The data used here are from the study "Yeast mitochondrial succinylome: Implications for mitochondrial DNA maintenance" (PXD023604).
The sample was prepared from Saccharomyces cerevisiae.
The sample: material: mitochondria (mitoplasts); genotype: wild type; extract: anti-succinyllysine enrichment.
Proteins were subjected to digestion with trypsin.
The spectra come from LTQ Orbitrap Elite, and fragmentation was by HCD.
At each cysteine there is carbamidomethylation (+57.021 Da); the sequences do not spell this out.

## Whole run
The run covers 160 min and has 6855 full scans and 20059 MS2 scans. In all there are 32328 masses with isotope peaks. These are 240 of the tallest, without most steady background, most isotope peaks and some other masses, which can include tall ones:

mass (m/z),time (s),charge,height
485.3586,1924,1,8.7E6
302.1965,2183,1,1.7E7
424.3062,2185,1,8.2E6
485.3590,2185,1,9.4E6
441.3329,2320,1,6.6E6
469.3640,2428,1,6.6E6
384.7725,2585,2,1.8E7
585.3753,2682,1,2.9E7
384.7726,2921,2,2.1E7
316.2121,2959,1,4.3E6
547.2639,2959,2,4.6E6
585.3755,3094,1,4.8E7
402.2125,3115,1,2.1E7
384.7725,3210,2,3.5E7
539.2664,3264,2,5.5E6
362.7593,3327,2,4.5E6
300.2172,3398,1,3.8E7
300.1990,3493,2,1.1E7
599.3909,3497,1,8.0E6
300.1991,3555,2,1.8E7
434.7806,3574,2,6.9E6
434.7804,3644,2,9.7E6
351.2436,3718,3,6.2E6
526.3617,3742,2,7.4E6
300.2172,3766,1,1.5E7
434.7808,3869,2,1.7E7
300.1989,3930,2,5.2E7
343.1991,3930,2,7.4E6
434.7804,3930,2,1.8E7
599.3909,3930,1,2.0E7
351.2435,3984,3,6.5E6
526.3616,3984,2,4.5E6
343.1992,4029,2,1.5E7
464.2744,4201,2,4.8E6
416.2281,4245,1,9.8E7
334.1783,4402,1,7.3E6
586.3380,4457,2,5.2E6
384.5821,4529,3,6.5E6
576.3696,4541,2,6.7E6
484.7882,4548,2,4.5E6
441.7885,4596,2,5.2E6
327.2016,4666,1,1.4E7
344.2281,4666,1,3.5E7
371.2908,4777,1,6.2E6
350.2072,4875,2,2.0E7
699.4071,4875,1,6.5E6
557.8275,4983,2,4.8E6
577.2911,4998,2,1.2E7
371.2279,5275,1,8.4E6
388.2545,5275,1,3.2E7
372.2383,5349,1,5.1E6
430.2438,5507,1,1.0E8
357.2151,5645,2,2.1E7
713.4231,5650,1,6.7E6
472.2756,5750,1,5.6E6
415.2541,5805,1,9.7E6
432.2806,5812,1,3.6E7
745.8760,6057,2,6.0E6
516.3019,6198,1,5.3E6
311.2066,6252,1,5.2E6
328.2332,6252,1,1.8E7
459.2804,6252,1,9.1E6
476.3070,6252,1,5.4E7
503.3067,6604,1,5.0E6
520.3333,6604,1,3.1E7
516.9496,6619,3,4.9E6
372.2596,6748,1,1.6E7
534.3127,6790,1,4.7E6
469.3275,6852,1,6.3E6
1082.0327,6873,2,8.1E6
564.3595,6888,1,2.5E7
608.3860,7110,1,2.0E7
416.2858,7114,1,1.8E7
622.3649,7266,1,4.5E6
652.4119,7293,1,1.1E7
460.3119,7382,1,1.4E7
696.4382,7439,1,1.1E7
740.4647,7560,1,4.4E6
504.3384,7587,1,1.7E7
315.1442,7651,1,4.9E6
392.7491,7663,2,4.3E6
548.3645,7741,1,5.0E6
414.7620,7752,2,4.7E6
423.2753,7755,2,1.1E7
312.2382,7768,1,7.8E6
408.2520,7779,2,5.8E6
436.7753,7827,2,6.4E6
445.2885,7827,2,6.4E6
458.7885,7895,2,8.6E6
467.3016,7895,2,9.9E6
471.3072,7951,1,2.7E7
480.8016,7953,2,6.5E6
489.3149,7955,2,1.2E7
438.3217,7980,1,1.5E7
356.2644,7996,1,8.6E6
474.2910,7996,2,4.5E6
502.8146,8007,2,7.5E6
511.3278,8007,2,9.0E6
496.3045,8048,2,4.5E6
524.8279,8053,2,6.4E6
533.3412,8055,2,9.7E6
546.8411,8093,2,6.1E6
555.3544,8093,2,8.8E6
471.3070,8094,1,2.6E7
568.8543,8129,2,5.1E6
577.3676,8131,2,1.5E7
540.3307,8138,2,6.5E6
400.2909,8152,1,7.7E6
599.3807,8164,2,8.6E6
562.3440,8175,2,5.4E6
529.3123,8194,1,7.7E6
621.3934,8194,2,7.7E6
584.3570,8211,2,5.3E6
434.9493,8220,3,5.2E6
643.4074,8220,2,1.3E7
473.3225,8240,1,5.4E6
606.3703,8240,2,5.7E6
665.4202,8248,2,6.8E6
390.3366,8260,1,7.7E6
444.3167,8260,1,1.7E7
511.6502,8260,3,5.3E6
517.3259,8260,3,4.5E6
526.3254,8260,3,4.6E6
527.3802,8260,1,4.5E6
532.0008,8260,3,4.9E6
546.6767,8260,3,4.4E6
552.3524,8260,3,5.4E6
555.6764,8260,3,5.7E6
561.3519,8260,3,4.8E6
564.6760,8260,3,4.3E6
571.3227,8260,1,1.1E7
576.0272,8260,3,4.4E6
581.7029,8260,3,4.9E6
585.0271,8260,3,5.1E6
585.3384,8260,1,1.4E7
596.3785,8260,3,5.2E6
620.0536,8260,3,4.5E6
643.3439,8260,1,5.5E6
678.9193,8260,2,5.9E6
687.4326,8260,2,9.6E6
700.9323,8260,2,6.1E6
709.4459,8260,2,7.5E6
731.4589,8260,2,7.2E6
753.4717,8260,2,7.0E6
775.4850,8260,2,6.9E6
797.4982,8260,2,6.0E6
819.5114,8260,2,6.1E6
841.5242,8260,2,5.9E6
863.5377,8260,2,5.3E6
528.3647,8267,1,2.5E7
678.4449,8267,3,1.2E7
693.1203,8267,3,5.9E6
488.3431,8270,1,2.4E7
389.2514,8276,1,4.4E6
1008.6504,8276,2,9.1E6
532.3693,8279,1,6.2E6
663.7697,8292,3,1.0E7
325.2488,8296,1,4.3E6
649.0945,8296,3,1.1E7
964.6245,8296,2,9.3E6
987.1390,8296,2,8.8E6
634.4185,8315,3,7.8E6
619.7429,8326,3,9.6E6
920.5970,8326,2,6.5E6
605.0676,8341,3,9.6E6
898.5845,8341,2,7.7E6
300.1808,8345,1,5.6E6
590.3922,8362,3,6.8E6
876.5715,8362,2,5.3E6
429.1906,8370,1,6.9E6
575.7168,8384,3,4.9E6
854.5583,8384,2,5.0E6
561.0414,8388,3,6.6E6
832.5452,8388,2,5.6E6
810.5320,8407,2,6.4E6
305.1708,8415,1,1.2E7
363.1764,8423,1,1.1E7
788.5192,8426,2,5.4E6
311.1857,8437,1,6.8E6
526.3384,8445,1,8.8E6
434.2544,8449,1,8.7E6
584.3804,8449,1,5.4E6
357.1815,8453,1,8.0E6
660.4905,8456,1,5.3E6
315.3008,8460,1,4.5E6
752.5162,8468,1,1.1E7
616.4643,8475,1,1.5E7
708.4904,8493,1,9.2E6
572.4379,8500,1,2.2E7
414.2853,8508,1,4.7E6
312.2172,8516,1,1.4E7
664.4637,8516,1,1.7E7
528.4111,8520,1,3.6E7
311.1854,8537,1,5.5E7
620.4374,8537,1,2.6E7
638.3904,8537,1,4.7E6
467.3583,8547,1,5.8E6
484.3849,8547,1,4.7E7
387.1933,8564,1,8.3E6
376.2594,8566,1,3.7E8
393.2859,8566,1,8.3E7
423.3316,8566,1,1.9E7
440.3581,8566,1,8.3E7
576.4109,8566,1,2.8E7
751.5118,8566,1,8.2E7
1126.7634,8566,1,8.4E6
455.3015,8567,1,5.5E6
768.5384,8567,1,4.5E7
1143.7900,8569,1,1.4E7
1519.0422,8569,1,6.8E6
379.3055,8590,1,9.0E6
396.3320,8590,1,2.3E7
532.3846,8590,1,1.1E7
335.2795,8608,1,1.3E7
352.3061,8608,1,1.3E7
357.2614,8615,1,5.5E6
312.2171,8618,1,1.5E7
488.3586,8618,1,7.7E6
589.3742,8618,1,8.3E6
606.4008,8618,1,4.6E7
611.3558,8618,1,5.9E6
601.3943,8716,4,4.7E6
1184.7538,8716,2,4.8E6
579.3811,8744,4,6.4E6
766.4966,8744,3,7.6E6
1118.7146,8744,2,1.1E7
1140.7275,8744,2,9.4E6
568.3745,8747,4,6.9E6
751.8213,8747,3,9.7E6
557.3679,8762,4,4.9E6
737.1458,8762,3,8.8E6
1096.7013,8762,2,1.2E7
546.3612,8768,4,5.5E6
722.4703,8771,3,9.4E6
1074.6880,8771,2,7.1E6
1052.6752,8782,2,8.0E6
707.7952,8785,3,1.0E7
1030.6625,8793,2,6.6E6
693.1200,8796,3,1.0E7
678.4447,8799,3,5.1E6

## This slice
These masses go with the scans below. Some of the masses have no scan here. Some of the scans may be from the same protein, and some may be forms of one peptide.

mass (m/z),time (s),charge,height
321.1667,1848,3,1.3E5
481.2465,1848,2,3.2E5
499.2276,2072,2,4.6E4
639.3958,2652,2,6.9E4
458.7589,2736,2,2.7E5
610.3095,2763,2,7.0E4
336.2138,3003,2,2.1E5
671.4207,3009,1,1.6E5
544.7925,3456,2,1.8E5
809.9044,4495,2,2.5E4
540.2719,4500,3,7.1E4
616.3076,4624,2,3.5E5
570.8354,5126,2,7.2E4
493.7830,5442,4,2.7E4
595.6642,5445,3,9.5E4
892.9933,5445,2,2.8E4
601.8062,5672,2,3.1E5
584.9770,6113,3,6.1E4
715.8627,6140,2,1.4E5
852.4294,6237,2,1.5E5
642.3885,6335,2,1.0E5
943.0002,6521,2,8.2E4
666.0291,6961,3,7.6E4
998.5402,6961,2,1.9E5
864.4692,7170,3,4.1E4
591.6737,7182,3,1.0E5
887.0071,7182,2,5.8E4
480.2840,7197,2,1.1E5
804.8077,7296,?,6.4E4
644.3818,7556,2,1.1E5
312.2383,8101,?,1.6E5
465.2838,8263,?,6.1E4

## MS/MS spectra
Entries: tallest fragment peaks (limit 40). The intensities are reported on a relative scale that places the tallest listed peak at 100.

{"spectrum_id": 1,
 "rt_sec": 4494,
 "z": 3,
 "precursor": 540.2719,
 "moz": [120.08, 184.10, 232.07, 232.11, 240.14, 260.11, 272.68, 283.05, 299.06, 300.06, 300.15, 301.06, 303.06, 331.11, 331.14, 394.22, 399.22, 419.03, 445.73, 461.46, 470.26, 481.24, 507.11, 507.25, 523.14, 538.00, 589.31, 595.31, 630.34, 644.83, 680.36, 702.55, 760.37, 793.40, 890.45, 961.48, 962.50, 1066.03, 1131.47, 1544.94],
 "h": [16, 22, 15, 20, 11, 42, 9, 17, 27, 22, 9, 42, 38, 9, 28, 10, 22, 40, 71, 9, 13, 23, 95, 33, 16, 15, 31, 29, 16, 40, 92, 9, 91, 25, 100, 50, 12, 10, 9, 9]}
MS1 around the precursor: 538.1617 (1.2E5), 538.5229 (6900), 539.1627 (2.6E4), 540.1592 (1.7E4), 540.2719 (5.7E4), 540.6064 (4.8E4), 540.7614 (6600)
Possible identities:
* VCAVK(succ)APGFGDNRK, probability 0.99
Peak assignments: 589.31 -> y5, 793.40 -> y7, 890.45 -> y8, 445.73 -> y8^2, 961.48 -> y9, 481.24 -> y9^2, 595.31 -> y10^2, 644.83 -> y11^2, 680.36 -> y12^2, 760.37 -> y13^2, 260.11 -> b2, 331.14 -> b3, 507.25 -> b9-17^2, 232.11 -> a2, 232.07 -> internal CA, 300.15 -> internal K(succ)A, 399.22 -> internal AVK(succ), 470.26 -> internal AVK(succ)A, 120.08 -> imm. F

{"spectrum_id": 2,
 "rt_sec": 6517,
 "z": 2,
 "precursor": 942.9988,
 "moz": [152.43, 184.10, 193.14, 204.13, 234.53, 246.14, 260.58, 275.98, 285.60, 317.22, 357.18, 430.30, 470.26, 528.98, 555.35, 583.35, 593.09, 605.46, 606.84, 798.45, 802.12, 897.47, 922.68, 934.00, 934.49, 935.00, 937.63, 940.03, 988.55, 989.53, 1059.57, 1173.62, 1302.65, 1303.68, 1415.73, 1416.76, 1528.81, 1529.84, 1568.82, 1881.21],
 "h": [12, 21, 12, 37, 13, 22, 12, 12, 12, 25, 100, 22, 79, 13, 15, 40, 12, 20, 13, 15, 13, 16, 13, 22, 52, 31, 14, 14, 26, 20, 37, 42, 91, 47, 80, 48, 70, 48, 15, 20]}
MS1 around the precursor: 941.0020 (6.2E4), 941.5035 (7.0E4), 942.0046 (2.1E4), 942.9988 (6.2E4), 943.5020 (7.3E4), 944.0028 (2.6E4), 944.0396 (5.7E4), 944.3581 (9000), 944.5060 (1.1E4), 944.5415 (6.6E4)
Possible identities:
* K(succ)QIIENAGEEGSVIIGK, probability 0.90
Peak assignments: 204.13 -> y2, 317.22 -> y3, 430.30 -> y4, 988.55 -> y10, 1059.57 -> y11, 1173.62 -> y12, 1302.65 -> y13, 1415.73 -> y14, 1528.81 -> y15, 357.18 -> b2, 470.26 -> b3, 583.35 -> b4, 897.47 -> b7, 555.35 -> a4, 934.00 -> parent-18^2, 934.49 -> parent-17^2

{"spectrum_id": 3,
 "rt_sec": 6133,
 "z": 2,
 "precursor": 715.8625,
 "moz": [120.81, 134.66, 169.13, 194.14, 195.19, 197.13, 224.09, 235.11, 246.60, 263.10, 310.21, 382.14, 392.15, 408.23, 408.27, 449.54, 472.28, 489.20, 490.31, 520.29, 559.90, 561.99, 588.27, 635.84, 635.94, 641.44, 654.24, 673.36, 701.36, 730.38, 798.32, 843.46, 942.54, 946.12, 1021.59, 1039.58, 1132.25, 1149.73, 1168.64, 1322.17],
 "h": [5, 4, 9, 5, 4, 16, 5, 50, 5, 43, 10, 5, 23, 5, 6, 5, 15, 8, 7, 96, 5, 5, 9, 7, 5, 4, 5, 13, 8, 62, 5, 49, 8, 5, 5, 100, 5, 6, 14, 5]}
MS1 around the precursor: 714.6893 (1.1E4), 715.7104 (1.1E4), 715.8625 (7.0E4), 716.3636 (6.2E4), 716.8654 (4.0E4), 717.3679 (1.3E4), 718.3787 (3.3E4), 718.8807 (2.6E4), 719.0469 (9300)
Possible identities:
* DFEPVIGSNPK(succ)K, probability 0.90
* DFEPVIGSNPKK(succ), probability 0.05
Peak assignments (first sequence): 472.28 -> y3, 673.36 -> y5, 730.38 -> y6, 843.46 -> y7, 942.54 -> y8, 1039.58 -> y9, 520.29 -> y9^2, 1168.64 -> y10, 263.10 -> b2, 392.15 -> b3, 489.20 -> b4, 588.27 -> b5, 701.36 -> b6, 1021.59 -> y9-18, 235.11 -> a2, 169.13 -> internal PV-28, 197.13 -> internal PV, 310.21 -> internal PVI

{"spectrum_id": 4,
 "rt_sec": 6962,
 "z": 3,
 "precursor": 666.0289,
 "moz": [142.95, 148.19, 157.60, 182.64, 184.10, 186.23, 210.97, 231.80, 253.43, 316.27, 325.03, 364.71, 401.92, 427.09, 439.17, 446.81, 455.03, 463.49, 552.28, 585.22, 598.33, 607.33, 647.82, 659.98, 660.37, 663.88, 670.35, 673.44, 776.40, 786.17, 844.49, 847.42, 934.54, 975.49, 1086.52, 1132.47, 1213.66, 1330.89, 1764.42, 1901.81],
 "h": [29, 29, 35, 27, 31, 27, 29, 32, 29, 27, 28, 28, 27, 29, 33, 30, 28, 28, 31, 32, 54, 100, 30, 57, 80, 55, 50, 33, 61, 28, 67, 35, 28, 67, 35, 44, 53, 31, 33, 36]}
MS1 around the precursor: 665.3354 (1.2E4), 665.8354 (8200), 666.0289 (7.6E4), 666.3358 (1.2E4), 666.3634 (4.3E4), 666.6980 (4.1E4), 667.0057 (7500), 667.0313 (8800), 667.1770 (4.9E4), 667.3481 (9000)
Possible identities:
* AAVEEGILPGGGTALVK(succ)ASR, probability 0.60
Peak assignments: 660.37 -> y5, 844.49 -> y7, 1213.66 -> y12, 607.33 -> y12^2, 663.88 -> y13^2, 670.35 -> b7, 598.33 -> y12-18^2

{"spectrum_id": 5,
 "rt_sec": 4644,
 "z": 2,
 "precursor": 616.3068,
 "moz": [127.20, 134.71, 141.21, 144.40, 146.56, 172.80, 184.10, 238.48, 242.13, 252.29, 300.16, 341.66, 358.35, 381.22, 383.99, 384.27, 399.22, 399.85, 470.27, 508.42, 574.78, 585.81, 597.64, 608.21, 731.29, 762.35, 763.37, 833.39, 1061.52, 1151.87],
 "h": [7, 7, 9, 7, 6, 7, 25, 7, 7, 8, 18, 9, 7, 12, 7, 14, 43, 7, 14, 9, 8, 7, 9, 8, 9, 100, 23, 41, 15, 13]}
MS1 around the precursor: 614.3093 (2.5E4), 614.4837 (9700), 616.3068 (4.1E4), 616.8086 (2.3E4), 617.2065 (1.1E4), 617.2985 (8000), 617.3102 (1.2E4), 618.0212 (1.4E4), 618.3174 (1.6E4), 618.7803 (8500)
Possible identities:
* AVK(succ)APGFGDNR, probability 0.40
Peak assignments: 762.35 -> y7, 833.39 -> y8, 1061.52 -> y9, 399.22 -> b3, 470.27 -> b4, 381.22 -> b3-18, 300.16 -> internal K(succ)A

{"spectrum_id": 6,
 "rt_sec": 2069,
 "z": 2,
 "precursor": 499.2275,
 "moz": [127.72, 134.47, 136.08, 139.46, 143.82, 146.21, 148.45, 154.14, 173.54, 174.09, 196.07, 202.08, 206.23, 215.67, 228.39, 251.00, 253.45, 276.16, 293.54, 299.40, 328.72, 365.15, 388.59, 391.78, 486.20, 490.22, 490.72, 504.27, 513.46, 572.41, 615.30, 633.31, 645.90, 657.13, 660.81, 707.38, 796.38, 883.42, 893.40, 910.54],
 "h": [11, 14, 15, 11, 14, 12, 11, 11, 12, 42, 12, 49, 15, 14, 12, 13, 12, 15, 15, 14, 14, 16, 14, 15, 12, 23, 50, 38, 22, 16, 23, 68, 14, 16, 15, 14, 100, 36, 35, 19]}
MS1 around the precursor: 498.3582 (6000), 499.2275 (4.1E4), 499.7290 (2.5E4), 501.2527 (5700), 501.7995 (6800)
Possible identities:
* NSYEKEK(succ), probability 0.55
* NSYEK(succ)EK, probability 0.35
Peak assignments (first sequence): 504.27 -> y3, 633.31 -> y4, 796.38 -> y5, 883.42 -> y6, 202.08 -> b2, 365.15 -> b3, 615.30 -> y4-18, 174.09 -> a2, 490.22 -> parent-18^2, 490.72 -> parent-17^2, 136.08 -> imm. Y

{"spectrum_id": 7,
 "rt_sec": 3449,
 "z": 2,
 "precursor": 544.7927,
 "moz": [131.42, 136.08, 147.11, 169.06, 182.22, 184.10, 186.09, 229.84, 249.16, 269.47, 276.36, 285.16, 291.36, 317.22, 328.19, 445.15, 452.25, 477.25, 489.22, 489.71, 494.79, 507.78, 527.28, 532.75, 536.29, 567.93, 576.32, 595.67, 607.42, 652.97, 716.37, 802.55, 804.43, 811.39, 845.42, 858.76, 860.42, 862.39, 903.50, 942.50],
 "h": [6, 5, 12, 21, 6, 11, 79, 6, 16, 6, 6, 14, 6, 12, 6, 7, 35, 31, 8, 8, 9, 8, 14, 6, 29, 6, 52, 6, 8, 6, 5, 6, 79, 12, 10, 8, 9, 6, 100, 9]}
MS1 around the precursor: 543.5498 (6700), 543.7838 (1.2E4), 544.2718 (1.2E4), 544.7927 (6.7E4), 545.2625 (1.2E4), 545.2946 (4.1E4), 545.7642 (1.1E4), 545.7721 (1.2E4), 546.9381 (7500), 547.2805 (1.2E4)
Possible identities:
* GQVK(succ)VCAVK, probability 0.99
Peak assignments: 147.11 -> y1, 317.22 -> y3, 477.25 -> y4, 576.32 -> y5, 804.43 -> y6, 903.50 -> y7, 452.25 -> y7^2, 186.09 -> b2, 285.16 -> b3, 169.06 -> b2-17

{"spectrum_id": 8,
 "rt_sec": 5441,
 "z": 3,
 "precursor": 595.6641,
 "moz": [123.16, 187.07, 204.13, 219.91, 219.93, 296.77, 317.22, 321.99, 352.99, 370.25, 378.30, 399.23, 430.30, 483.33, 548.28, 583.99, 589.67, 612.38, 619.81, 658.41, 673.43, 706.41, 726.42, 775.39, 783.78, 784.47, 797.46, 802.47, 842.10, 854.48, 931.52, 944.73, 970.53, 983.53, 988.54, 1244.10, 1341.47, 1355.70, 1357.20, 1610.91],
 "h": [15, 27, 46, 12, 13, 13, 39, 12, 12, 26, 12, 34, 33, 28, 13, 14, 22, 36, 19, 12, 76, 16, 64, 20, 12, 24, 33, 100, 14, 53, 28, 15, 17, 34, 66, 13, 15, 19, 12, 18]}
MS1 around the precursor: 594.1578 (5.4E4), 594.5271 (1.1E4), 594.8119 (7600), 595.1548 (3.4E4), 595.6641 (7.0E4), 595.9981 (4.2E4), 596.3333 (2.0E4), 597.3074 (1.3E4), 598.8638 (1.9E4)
Relative to scan 2, this peptide measures about 100.01 Da lighter. Recurring here: scan 2's y2, y3, y4 and y10. Shifted by that mass: that scan's b3 to 370.25, b4 to 483.33, b7 to 797.46.
Possible identities:
* KQIIENAGEEGSVIIGK, probability 0.99
Peak assignments: 204.13 -> y2, 317.22 -> y3, 430.30 -> y4, 673.43 -> y7, 802.47 -> y8, 931.52 -> y9, 988.54 -> y10, 370.25 -> b3, 483.33 -> b4, 612.38 -> b5, 726.42 -> b6, 797.46 -> b7, 399.23 -> b7^2, 854.48 -> b8, 983.53 -> b9, 1355.70 -> b13, 784.47 -> y8-18, 970.53 -> y10-18, 548.28 -> b10-17^2, 619.81 -> b12-18^2, 589.67 -> parent-18^3, 187.07 -> internal GE

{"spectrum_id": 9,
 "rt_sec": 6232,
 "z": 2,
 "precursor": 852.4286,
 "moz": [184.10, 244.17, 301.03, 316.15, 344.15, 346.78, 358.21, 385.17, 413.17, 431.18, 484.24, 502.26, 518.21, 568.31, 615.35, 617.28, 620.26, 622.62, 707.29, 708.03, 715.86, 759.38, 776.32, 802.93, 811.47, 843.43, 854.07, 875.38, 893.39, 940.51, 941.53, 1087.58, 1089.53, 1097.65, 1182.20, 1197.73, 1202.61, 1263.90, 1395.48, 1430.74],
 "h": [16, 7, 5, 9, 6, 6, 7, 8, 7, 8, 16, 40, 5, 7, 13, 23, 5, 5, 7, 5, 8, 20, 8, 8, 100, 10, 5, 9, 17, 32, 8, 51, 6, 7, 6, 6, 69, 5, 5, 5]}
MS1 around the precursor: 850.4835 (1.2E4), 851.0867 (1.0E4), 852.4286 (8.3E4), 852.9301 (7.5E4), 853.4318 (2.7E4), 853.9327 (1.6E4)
Possible identities:
* VSSK(succ)DFEPVIGSNPK, probability 0.90
Peak assignments: 244.17 -> y2, 358.21 -> y3, 502.26 -> y5, 615.35 -> y6, 811.47 -> y8, 940.51 -> y9, 1087.58 -> y10, 1430.74 -> y12, 715.86 -> y12^2, 759.38 -> y13^2, 617.28 -> b5, 893.39 -> b7, 1089.53 -> b9, 1202.61 -> b10, 484.24 -> b4-18, 875.38 -> b7-18, 843.43 -> parent-18^2, 316.15 -> internal SK(succ), 344.15 -> internal K(succ)D, 518.21 -> internal SSK(succ)D, 568.31 -> internal PVIGSN

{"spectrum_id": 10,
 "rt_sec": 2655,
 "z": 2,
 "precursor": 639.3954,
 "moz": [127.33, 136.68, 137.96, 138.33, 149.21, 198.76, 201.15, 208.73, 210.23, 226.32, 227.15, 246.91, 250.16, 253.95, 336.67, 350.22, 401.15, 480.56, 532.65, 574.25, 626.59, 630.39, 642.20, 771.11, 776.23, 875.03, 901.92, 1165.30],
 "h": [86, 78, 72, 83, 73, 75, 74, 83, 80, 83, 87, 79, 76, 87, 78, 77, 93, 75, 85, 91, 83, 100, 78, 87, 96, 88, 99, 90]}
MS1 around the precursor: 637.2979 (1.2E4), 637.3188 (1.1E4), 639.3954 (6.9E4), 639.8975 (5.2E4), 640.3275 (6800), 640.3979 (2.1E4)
Possible identities: unidentified

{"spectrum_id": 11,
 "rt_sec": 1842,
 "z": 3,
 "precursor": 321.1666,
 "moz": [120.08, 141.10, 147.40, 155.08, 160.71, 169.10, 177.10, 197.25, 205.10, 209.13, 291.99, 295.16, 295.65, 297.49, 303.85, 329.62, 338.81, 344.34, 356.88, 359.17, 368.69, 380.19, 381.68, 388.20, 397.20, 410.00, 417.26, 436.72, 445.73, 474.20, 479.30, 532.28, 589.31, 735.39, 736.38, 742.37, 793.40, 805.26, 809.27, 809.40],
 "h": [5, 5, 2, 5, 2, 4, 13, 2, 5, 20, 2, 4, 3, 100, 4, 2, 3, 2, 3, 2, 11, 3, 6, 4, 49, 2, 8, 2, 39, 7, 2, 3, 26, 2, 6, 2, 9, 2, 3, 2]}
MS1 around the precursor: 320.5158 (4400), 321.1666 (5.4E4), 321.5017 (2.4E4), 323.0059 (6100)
Against scan 1, the neutral mass is about 657.32 Da lighter. Shared peaks include that scan's y5, y7 and y8^2.
Possible identities:
* APGFGDNRK, probability 0.99
Peak assignments: 417.26 -> y3, 209.13 -> y3^2, 532.28 -> y4, 589.31 -> y5, 295.16 -> y5^2, 736.38 -> y6, 368.69 -> y6^2, 793.40 -> y7, 397.20 -> y7^2, 445.73 -> y8^2, 297.49 -> y8^3, 169.10 -> b2, 388.20 -> y7-18^2, 436.72 -> y8-18^2, 141.10 -> a2, 155.08 -> internal PG, 177.10 -> internal GF-28, 205.10 -> internal GF, 474.20 -> internal PGFGD, 120.08 -> imm. F

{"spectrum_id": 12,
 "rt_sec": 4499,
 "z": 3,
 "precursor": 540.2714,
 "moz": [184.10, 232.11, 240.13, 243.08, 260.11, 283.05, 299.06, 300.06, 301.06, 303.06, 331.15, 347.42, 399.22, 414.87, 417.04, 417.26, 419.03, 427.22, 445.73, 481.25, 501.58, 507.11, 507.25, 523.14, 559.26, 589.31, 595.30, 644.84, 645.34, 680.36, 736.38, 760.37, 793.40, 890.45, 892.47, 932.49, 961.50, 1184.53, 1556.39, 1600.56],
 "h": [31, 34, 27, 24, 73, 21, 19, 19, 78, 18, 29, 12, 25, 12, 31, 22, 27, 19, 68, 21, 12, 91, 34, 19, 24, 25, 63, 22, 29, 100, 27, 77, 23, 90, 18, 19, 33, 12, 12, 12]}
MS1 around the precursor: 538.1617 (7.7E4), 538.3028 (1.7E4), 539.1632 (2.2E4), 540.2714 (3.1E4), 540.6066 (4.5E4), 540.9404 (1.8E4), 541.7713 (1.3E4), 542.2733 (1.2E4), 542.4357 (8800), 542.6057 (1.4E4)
The same precursor as scan 1 and at about the same time. The peaks in common include that scan's y8, y8^2, y9, y9^2, y10^2, y11^2, y12^2 and y13^2.
Possible identities:
* VCAVK(succ)APGFGDNRK, probability 0.99
Peak assignments: 417.26 -> y3, 589.31 -> y5, 736.38 -> y6, 793.40 -> y7, 890.45 -> y8, 445.73 -> y8^2, 961.50 -> y9, 481.25 -> y9^2, 595.30 -> y10^2, 644.84 -> y11^2, 680.36 -> y12^2, 760.37 -> y13^2, 507.25 -> y13^3, 260.11 -> b2, 331.15 -> b3, 1184.53 -> b11-18, 232.11 -> a2, 399.22 -> internal AVK(succ), 645.34 -> y11^2 M+1

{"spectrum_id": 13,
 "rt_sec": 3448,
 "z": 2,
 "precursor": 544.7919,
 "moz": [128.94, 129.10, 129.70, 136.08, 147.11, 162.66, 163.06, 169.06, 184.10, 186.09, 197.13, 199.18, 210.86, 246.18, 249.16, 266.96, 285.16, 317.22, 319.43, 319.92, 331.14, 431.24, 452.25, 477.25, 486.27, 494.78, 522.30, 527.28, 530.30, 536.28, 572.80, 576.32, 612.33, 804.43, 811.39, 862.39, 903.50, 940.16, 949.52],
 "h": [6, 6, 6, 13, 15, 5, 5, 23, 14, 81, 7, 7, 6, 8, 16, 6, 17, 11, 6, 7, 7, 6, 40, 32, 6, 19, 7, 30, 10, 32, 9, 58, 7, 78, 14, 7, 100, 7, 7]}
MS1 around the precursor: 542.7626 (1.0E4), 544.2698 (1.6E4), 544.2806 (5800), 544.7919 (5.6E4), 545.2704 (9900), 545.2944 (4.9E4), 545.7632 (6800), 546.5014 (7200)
Same precursor as scan 7 and at about the same time. Shared peaks include that scan's b3, y1, y3, y4, y5, y6, y7 and y7^2.
Possible identities:
* GQVK(succ)VCAVK, probability 0.99
Peak assignments: 147.11 -> y1, 246.18 -> y2, 317.22 -> y3, 477.25 -> y4, 576.32 -> y5, 804.43 -> y6, 903.50 -> y7, 452.25 -> y7^2, 186.09 -> b2, 285.16 -> b3, 612.33 -> b5, 129.10 -> y1-18, 169.06 -> b2-17, 536.28 -> parent-17^2, 331.14 -> internal VCA

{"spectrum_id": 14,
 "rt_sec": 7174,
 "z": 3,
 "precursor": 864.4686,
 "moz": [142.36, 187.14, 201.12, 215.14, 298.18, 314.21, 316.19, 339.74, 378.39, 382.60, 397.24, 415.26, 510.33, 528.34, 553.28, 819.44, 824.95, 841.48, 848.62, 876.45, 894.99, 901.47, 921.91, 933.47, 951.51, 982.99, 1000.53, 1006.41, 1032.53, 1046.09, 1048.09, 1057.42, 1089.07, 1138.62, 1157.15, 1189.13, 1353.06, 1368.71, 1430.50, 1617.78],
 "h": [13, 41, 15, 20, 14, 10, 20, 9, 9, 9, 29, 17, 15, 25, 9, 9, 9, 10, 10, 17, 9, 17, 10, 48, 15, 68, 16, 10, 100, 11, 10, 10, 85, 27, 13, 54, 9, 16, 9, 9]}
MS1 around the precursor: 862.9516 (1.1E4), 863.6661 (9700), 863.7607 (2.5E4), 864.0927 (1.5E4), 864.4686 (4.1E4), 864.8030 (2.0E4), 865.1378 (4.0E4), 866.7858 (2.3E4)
Possible identities: unknown

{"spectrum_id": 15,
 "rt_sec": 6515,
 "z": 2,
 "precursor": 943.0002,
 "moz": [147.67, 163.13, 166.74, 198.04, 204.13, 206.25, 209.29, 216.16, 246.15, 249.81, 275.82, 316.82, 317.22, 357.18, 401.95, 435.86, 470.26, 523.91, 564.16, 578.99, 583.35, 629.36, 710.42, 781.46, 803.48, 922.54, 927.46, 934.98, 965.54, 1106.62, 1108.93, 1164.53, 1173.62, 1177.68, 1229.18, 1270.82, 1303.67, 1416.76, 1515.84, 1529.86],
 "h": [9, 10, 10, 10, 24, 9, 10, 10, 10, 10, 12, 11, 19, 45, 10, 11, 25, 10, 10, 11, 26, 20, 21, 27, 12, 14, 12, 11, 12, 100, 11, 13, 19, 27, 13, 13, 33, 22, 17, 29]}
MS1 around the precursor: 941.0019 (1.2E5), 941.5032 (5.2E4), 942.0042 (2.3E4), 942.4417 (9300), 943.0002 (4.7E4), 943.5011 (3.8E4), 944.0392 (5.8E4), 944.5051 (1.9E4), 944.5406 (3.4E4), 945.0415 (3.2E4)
Possible identities:
* K(succ)QIIENAGEEGSVIIGK, probability 0.40
Peak assignments: 204.13 -> y2, 317.22 -> y3, 1173.62 -> y12, 357.18 -> b2, 470.26 -> b3, 583.35 -> b4

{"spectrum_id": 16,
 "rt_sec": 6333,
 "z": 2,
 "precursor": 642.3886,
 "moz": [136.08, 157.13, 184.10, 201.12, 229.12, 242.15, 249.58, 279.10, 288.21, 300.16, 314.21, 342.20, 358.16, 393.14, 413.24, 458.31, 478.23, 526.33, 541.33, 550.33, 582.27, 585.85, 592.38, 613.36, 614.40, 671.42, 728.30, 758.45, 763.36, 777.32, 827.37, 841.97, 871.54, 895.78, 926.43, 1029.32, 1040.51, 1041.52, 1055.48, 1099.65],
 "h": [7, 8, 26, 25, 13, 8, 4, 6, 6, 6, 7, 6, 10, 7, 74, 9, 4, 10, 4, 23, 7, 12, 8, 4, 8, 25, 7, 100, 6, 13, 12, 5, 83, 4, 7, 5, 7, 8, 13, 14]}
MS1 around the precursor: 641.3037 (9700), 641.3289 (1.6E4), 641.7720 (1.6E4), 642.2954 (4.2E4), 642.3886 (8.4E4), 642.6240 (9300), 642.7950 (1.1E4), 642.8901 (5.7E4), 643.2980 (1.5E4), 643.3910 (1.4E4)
Possible identities:
* LAK(succ)LSGGVAVIR, probability 0.99
Peak assignments: 288.21 -> y2, 458.31 -> y4, 614.40 -> y6, 671.42 -> y7, 758.45 -> y8, 871.54 -> y9, 1099.65 -> y10, 550.33 -> y10^2, 585.85 -> y11^2, 413.24 -> b3, 526.33 -> b4, 613.36 -> b5, 157.13 -> a2, 201.12 -> internal LS, 300.16 -> internal AK(succ), 314.21 -> internal K(succ)L-28, 342.20 -> internal K(succ)L

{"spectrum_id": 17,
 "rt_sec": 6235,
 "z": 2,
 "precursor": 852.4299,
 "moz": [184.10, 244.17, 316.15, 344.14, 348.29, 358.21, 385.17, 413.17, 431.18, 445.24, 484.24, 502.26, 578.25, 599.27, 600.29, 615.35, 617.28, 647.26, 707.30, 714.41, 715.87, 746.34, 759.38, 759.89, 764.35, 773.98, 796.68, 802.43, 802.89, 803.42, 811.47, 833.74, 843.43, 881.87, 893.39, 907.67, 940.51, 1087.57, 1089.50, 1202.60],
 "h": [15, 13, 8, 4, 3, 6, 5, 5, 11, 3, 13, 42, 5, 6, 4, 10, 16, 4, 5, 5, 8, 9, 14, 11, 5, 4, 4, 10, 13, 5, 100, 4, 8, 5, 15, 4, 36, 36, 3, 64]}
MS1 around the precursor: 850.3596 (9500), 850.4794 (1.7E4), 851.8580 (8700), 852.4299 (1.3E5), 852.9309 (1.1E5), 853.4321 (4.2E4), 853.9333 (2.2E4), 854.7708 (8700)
The same precursor as scan 9 and at about the same time. Recurring here: that scan's y2, y3, y6, y8, y9, y10, y12^2 and y13^2.
Possible identities:
* VSSK(succ)DFEPVIGSNPK, probability 0.90
Peak assignments: 244.17 -> y2, 358.21 -> y3, 445.24 -> y4, 615.35 -> y6, 714.41 -> y7, 811.47 -> y8, 940.51 -> y9, 1087.57 -> y10, 715.87 -> y12^2, 759.38 -> y13^2, 802.89 -> y14^2, 617.28 -> b5, 764.35 -> b6, 893.39 -> b7, 1089.50 -> b9, 1202.60 -> b10, 484.24 -> b4-18, 599.27 -> b5-18, 746.34 -> b6-18, 843.43 -> parent-18^2, 316.15 -> internal SK(succ), 344.14 -> internal K(succ)D, 413.17 -> internal SK(succ)D-18, 431.18 -> internal SK(succ)D, 578.25 -> internal SK(succ)DF

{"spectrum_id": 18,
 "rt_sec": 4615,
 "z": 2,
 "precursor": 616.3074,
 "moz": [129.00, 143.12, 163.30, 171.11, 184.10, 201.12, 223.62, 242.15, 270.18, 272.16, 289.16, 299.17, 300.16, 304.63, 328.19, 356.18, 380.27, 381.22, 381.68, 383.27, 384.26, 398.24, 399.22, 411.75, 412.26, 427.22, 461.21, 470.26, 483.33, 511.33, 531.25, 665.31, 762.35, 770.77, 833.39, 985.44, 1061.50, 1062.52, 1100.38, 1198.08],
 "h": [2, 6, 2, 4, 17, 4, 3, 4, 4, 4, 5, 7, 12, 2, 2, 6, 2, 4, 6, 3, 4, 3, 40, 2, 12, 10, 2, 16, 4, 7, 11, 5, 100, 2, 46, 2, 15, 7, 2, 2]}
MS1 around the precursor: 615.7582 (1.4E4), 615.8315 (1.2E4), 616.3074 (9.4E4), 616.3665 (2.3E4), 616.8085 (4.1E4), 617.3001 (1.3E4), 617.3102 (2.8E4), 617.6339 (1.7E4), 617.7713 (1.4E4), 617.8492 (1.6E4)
Possible identities:
* AVK(succ)APGFGDNR, probability 0.90
Peak assignments: 289.16 -> y2, 461.21 -> y4, 762.35 -> y7, 381.68 -> y7^2, 833.39 -> y8, 1061.50 -> y9, 531.25 -> y9^2, 171.11 -> b2, 399.22 -> b3, 470.26 -> b4, 381.22 -> b3-18, 143.12 -> a2, 272.16 -> internal K(succ)A-28, 300.16 -> internal K(succ)A, 328.19 -> internal VK(succ)

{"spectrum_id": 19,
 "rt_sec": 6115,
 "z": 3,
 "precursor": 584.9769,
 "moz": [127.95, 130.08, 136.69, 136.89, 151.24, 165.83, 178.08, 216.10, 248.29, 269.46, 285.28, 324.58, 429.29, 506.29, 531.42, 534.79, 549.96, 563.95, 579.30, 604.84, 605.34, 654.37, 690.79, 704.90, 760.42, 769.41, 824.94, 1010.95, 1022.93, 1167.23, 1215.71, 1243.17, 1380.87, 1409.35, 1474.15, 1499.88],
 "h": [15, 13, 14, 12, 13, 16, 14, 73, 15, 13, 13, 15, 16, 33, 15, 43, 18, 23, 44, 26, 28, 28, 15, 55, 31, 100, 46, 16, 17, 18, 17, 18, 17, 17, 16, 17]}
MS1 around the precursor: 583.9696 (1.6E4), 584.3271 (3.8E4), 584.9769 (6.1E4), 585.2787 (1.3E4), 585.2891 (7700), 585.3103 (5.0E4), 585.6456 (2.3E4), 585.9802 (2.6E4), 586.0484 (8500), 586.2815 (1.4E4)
Possible identities:
* SQETVAHVKDLIGQK(succ), probability 0.40
Peak assignments: 604.84 -> y10^2, 654.37 -> y11^2, 704.90 -> y12^2, 769.41 -> y13^2, 216.10 -> b2, 760.42 -> y13-18^2, 824.94 -> y14-17^2, 579.30 -> parent-17^3, 605.34 -> y10^2 M+1

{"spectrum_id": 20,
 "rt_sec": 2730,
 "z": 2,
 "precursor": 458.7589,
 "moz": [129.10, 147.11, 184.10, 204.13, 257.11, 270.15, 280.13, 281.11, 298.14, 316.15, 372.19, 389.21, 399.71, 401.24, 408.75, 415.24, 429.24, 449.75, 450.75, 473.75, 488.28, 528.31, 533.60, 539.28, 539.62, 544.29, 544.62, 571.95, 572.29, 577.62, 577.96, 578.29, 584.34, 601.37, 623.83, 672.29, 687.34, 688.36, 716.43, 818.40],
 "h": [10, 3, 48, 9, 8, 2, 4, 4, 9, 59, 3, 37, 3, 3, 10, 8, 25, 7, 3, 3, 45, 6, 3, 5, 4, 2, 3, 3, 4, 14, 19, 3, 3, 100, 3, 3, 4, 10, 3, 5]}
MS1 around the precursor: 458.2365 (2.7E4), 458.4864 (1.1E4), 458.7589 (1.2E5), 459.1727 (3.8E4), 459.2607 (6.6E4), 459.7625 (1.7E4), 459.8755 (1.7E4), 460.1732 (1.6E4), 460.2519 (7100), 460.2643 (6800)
Possible identities: unknown

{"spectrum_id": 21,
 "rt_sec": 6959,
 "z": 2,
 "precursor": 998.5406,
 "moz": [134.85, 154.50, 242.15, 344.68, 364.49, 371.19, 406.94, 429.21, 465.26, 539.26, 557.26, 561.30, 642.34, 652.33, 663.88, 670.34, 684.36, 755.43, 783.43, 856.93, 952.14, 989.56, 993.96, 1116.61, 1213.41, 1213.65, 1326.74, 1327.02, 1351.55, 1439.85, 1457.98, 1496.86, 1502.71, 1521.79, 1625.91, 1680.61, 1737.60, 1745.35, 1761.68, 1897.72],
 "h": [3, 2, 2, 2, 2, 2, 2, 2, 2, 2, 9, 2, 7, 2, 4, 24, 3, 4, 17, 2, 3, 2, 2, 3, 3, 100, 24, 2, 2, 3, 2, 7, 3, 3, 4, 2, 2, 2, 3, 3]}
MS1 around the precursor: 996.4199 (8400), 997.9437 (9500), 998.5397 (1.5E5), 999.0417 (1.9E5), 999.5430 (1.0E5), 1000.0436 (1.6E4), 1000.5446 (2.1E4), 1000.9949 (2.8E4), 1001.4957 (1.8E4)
Possible identities:
* AAVEEGILPGGGTALVK(succ)ASR, probability 0.90
Peak assignments: 561.30 -> y4, 1116.61 -> y11, 1213.65 -> y12, 1326.74 -> y13, 663.88 -> y13^2, 1439.85 -> y14, 1496.86 -> y15, 1625.91 -> y16, 242.15 -> b3, 371.19 -> b4, 557.26 -> b6, 670.34 -> b7, 783.43 -> b8, 755.43 -> y6-18, 539.26 -> b6-18, 652.33 -> b7-18, 989.56 -> parent-18^2

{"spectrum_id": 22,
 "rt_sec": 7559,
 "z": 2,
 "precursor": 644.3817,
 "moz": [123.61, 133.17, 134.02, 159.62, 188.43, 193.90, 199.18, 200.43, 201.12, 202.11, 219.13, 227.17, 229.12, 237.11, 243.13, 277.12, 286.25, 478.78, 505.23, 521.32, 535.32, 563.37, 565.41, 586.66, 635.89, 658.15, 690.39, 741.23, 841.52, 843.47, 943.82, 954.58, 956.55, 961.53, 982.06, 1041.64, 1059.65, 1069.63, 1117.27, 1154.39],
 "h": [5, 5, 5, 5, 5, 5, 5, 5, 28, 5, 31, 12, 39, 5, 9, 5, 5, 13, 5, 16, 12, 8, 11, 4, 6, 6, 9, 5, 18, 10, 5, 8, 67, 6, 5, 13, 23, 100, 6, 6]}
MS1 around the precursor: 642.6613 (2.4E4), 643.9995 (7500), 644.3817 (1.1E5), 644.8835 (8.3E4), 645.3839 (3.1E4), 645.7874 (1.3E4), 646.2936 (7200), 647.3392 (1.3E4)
Possible identities:
* VEFEKPLLLLS, probability 0.99
Peak assignments: 219.13 -> y2, 1059.65 -> y9, 229.12 -> b2, 505.23 -> b4, 843.47 -> b7, 956.55 -> b8, 478.78 -> b8^2, 1069.63 -> b9, 535.32 -> b9^2, 1041.64 -> y9-18, 521.32 -> y9-18^2, 201.12 -> a2, 199.18 -> internal LL-28, 227.17 -> internal LL, 277.12 -> internal EF

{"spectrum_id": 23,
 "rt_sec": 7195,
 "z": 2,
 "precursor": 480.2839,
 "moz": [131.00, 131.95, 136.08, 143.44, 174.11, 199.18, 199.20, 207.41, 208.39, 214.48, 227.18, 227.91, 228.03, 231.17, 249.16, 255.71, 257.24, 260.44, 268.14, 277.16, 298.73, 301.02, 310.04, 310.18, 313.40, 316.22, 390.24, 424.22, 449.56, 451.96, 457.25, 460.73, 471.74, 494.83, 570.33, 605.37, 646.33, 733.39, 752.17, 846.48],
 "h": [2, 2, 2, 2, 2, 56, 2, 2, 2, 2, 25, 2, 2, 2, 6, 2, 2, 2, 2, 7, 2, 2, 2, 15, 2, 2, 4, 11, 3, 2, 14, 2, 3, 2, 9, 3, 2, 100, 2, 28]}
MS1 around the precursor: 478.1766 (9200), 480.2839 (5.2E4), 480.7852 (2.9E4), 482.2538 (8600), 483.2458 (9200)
Possible identities:
* LLYLFYK, probability 0.99
Peak assignments: 310.18 -> y2, 457.25 -> y3, 570.33 -> y4, 733.39 -> y5, 846.48 -> y6, 227.18 -> b2, 390.24 -> b3, 277.16 -> y4-17^2, 199.18 -> a2, 424.22 -> internal YLF, 136.08 -> imm. Y

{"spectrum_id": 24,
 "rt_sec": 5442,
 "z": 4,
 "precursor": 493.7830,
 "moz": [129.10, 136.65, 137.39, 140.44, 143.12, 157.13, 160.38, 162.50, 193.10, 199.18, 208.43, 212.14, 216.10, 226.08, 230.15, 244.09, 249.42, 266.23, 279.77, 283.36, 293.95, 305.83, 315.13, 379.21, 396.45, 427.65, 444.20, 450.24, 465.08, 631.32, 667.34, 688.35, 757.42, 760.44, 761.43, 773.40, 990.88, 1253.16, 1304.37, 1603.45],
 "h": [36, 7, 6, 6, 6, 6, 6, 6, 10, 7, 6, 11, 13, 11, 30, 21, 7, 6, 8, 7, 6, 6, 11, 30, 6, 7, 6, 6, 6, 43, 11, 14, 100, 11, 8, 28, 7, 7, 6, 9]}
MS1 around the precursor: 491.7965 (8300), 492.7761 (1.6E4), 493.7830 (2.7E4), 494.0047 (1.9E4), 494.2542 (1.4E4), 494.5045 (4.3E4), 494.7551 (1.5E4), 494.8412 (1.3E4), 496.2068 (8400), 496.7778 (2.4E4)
Possible identities: none found

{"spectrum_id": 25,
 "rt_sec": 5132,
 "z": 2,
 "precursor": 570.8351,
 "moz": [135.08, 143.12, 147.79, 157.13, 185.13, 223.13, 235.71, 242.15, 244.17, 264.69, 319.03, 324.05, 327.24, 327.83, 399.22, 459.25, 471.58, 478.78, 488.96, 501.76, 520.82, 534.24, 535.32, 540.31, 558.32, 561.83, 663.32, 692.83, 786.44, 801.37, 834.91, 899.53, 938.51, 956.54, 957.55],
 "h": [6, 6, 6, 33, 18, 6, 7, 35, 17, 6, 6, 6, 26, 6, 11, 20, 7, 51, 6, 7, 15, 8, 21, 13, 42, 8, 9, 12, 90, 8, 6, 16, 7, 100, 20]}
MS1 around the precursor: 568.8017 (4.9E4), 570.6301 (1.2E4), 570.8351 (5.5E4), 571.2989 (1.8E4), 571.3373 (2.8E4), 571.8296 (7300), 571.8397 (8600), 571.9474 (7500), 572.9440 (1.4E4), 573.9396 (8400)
Possible identities:
* ALGIK(succ)VTNPK, probability 0.99
Peak assignments: 244.17 -> y2, 459.25 -> y4, 558.32 -> y5, 786.44 -> y6, 899.53 -> y7, 956.54 -> y8, 478.78 -> y8^2, 535.32 -> y9^2, 185.13 -> b2, 242.15 -> b3, 540.31 -> y5-18, 157.13 -> a2, 561.83 -> parent-18^2, 399.22 -> internal GIK(succ)

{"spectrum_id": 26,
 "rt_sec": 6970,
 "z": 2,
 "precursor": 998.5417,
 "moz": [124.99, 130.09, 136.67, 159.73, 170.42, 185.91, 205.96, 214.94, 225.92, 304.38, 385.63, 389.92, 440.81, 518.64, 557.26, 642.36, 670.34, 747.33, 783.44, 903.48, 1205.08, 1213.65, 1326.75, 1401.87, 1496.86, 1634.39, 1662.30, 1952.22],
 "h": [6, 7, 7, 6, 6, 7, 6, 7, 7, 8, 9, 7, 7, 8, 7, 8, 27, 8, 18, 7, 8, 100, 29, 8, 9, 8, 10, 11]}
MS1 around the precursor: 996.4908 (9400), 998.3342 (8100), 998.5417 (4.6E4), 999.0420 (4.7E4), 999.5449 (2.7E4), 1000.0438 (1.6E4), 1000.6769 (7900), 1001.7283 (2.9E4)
Same precursor as scan 21 and at about the same time. Recurring here: scan 21's b6, b7, b8, y12, y13 and y15.
Possible identities:
* AAVEEGILPGGGTALVK(succ)ASR, probability 0.60
Peak assignments: 1213.65 -> y12, 1326.75 -> y13, 1496.86 -> y15, 557.26 -> b6, 670.34 -> b7, 783.44 -> b8, 642.36 -> y5-18

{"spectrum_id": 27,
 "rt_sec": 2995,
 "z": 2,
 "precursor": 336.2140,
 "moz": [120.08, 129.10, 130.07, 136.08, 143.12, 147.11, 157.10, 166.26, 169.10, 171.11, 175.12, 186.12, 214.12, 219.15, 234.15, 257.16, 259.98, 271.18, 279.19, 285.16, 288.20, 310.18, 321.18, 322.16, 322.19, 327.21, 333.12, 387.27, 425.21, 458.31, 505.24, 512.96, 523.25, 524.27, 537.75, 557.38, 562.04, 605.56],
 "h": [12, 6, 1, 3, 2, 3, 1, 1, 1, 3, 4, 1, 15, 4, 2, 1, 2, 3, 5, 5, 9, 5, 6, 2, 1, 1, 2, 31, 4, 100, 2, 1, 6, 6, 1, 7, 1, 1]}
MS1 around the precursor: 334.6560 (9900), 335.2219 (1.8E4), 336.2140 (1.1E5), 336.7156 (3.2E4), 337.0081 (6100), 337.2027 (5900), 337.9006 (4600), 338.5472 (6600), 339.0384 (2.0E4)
Possible identities:
* GGVAVIR, probability 0.98
Peak assignments: 175.12 -> y1, 288.20 -> y2, 387.27 -> y3, 458.31 -> y4, 557.38 -> y5, 279.19 -> y5^2, 214.12 -> b3, 285.16 -> b4, 271.18 -> y2-17, 186.12 -> a3, 257.16 -> a4, 327.21 -> parent-18^2, 129.10 -> internal GV-28, 143.12 -> internal VA-28, 157.10 -> internal GV, 171.11 -> internal VA

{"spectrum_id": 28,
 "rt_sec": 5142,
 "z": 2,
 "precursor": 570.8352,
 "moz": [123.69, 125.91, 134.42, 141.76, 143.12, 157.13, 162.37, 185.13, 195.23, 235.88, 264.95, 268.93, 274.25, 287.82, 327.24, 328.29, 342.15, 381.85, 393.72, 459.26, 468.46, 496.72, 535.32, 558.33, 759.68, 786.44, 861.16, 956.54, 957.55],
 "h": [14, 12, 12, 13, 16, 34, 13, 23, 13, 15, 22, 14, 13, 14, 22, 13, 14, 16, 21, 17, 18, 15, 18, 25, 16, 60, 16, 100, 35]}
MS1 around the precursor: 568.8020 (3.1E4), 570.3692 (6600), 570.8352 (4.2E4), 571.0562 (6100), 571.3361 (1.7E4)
The same precursor as scan 25 and at about the same time. Recurring here: that scan's b2, y4, y5, y6, y8 and y9^2.
Possible identities:
* ALGIK(succ)VTNPK, probability 0.99
Peak assignments: 459.26 -> y4, 558.33 -> y5, 786.44 -> y6, 393.72 -> y6^2, 956.54 -> y8, 535.32 -> y9^2, 185.13 -> b2, 157.13 -> a2

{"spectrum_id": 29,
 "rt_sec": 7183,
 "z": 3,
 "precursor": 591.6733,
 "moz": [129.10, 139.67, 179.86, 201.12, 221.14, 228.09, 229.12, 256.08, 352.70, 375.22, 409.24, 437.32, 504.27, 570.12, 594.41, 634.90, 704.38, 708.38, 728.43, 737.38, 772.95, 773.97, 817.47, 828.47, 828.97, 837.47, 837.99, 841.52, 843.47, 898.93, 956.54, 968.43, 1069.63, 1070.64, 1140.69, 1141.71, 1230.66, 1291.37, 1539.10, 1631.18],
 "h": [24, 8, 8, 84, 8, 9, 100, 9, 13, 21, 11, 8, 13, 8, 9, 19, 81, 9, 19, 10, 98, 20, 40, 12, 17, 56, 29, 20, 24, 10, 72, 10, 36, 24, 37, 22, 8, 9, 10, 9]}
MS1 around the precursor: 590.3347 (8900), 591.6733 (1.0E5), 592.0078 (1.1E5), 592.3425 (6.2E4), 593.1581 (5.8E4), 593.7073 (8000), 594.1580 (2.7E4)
Against scan 22, the neutral mass is about 485.25 Da heavier. Shared peaks include scan 22's b2, b7, b8 and b9. Moved by the same mass: scan 22's y2 to 704.38 (y5 here).
Possible identities:
* VEFEKPLLLLSEK(succ)K, probability 0.95
Peak assignments: 375.22 -> y2, 504.27 -> y3, 704.38 -> y5, 352.70 -> y5^2, 817.47 -> y6, 409.24 -> y6^2, 1140.69 -> y9, 634.90 -> y10^2, 772.95 -> y12^2, 837.47 -> y13^2, 229.12 -> b2, 843.47 -> b7, 956.54 -> b8, 1069.63 -> b9, 129.10 -> y1-18, 828.47 -> y13-18^2, 828.97 -> y13-17^2, 201.12 -> a2, 437.32 -> internal PLLL

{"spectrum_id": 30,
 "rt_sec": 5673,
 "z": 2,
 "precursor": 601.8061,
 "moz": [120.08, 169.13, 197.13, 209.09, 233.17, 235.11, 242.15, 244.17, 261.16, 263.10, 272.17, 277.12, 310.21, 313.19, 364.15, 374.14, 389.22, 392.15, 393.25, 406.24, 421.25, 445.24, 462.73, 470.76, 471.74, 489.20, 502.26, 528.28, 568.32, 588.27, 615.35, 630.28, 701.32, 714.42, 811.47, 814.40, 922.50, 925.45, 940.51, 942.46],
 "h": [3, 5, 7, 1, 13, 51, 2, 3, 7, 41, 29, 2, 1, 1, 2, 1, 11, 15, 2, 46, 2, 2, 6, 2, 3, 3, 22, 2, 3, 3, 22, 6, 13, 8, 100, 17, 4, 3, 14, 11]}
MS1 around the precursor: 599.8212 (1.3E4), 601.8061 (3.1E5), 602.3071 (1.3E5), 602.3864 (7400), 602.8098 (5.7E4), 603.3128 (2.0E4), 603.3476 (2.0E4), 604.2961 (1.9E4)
Against scan 3, the neutral mass is about 228.11 Da lighter. Recurring here: scan 3's b2, b3, b4 and b5. Moved by the same mass: scan 3's y3 to 244.17 (y2 here), y5 to 445.24 (y4 here), y6 to 502.26 (y5 here), y7 to 615.35 (y6 here), y8 to 714.42 (y7 here).
Possible identities:
* DFEPVIGSNPK, probability 0.99
Peak assignments: 244.17 -> y2, 445.24 -> y4, 502.26 -> y5, 615.35 -> y6, 714.42 -> y7, 811.47 -> y8, 406.24 -> y8^2, 940.51 -> y9, 470.76 -> y9^2, 263.10 -> b2, 392.15 -> b3, 489.20 -> b4, 588.27 -> b5, 922.50 -> y9-18, 374.14 -> b3-18, 235.11 -> a2, 364.15 -> a3, 169.13 -> internal PV-28, 197.13 -> internal PV, 277.12 -> internal FE, 310.21 -> internal PVI, 120.08 -> imm. F

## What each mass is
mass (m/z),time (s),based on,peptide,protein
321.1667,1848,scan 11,APGFGDNRK,HSP60
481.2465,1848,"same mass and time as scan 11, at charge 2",APGFGDNRK,HSP60
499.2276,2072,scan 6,NSYEKEK(succ) (site uncertain),HSP60
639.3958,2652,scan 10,unknown,-
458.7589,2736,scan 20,unknown,-
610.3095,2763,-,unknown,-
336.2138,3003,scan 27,GGVAVIR,HSP60
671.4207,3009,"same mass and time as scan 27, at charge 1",GGVAVIR,HSP60
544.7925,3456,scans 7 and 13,GQVK(succ)VCAVK,HSP60
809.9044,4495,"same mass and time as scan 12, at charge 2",VCAVK(succ)APGFGDNRK,HSP60
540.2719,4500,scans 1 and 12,VCAVK(succ)APGFGDNRK,HSP60
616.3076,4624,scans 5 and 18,AVK(succ)APGFGDNR,HSP60
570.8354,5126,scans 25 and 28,ALGIK(succ)VTNPK,RPL32
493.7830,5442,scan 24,unknown,-
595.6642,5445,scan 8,KQIIENAGEEGSVIIGK,HSP60
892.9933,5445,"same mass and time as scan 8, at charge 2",KQIIENAGEEGSVIIGK,HSP60
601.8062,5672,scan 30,DFEPVIGSNPK,YKL065W-A
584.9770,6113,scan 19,SQETVAHVKDLIGQK(succ) (only a guess),"GRX2, if the peptide is right"
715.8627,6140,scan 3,DFEPVIGSNPK(succ)K (site uncertain),YKL065W-A
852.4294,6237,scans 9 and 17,VSSK(succ)DFEPVIGSNPK,YKL065W-A
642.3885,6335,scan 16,LAK(succ)LSGGVAVIR,HSP60
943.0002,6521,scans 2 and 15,K(succ)QIIENAGEEGSVIIGK,HSP60
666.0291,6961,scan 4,AAVEEGILPGGGTALVK(succ)ASR (uncertain),"HSP60, if the peptide is right"
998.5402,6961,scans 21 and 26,AAVEEGILPGGGTALVK(succ)ASR,HSP60
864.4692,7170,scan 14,unknown,-
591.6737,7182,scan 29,VEFEKPLLLLSEK(succ)K,HSP60
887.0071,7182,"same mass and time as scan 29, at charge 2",VEFEKPLLLLSEK(succ)K,HSP60
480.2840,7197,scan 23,LLYLFYK,YKL065W-A
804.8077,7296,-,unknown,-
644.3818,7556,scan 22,VEFEKPLLLLS,HSP60
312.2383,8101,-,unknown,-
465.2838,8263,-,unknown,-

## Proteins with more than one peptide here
- Scans 1, 2, 6, 7, 8, 11, 12, 13, 16, 18, 21, 22, 27 and 29: 11 peptides of Heat shock protein 60, mitochondrial (HSP60, P19882). These scans cover residues 234-247, 290-307, 380-386, 391-402, 427-446 and 474-490 of its 572 residues. Scans 4, 5, 15 and 26 may belong here too.
- Scans 3, 9, 17, 23 and 30: 4 peptides of Uncharacterized protein YKL065W-A (YKL065W-A, Q2V2P2). These scans cover residues 17-32 and 49-55 of its 73 residues.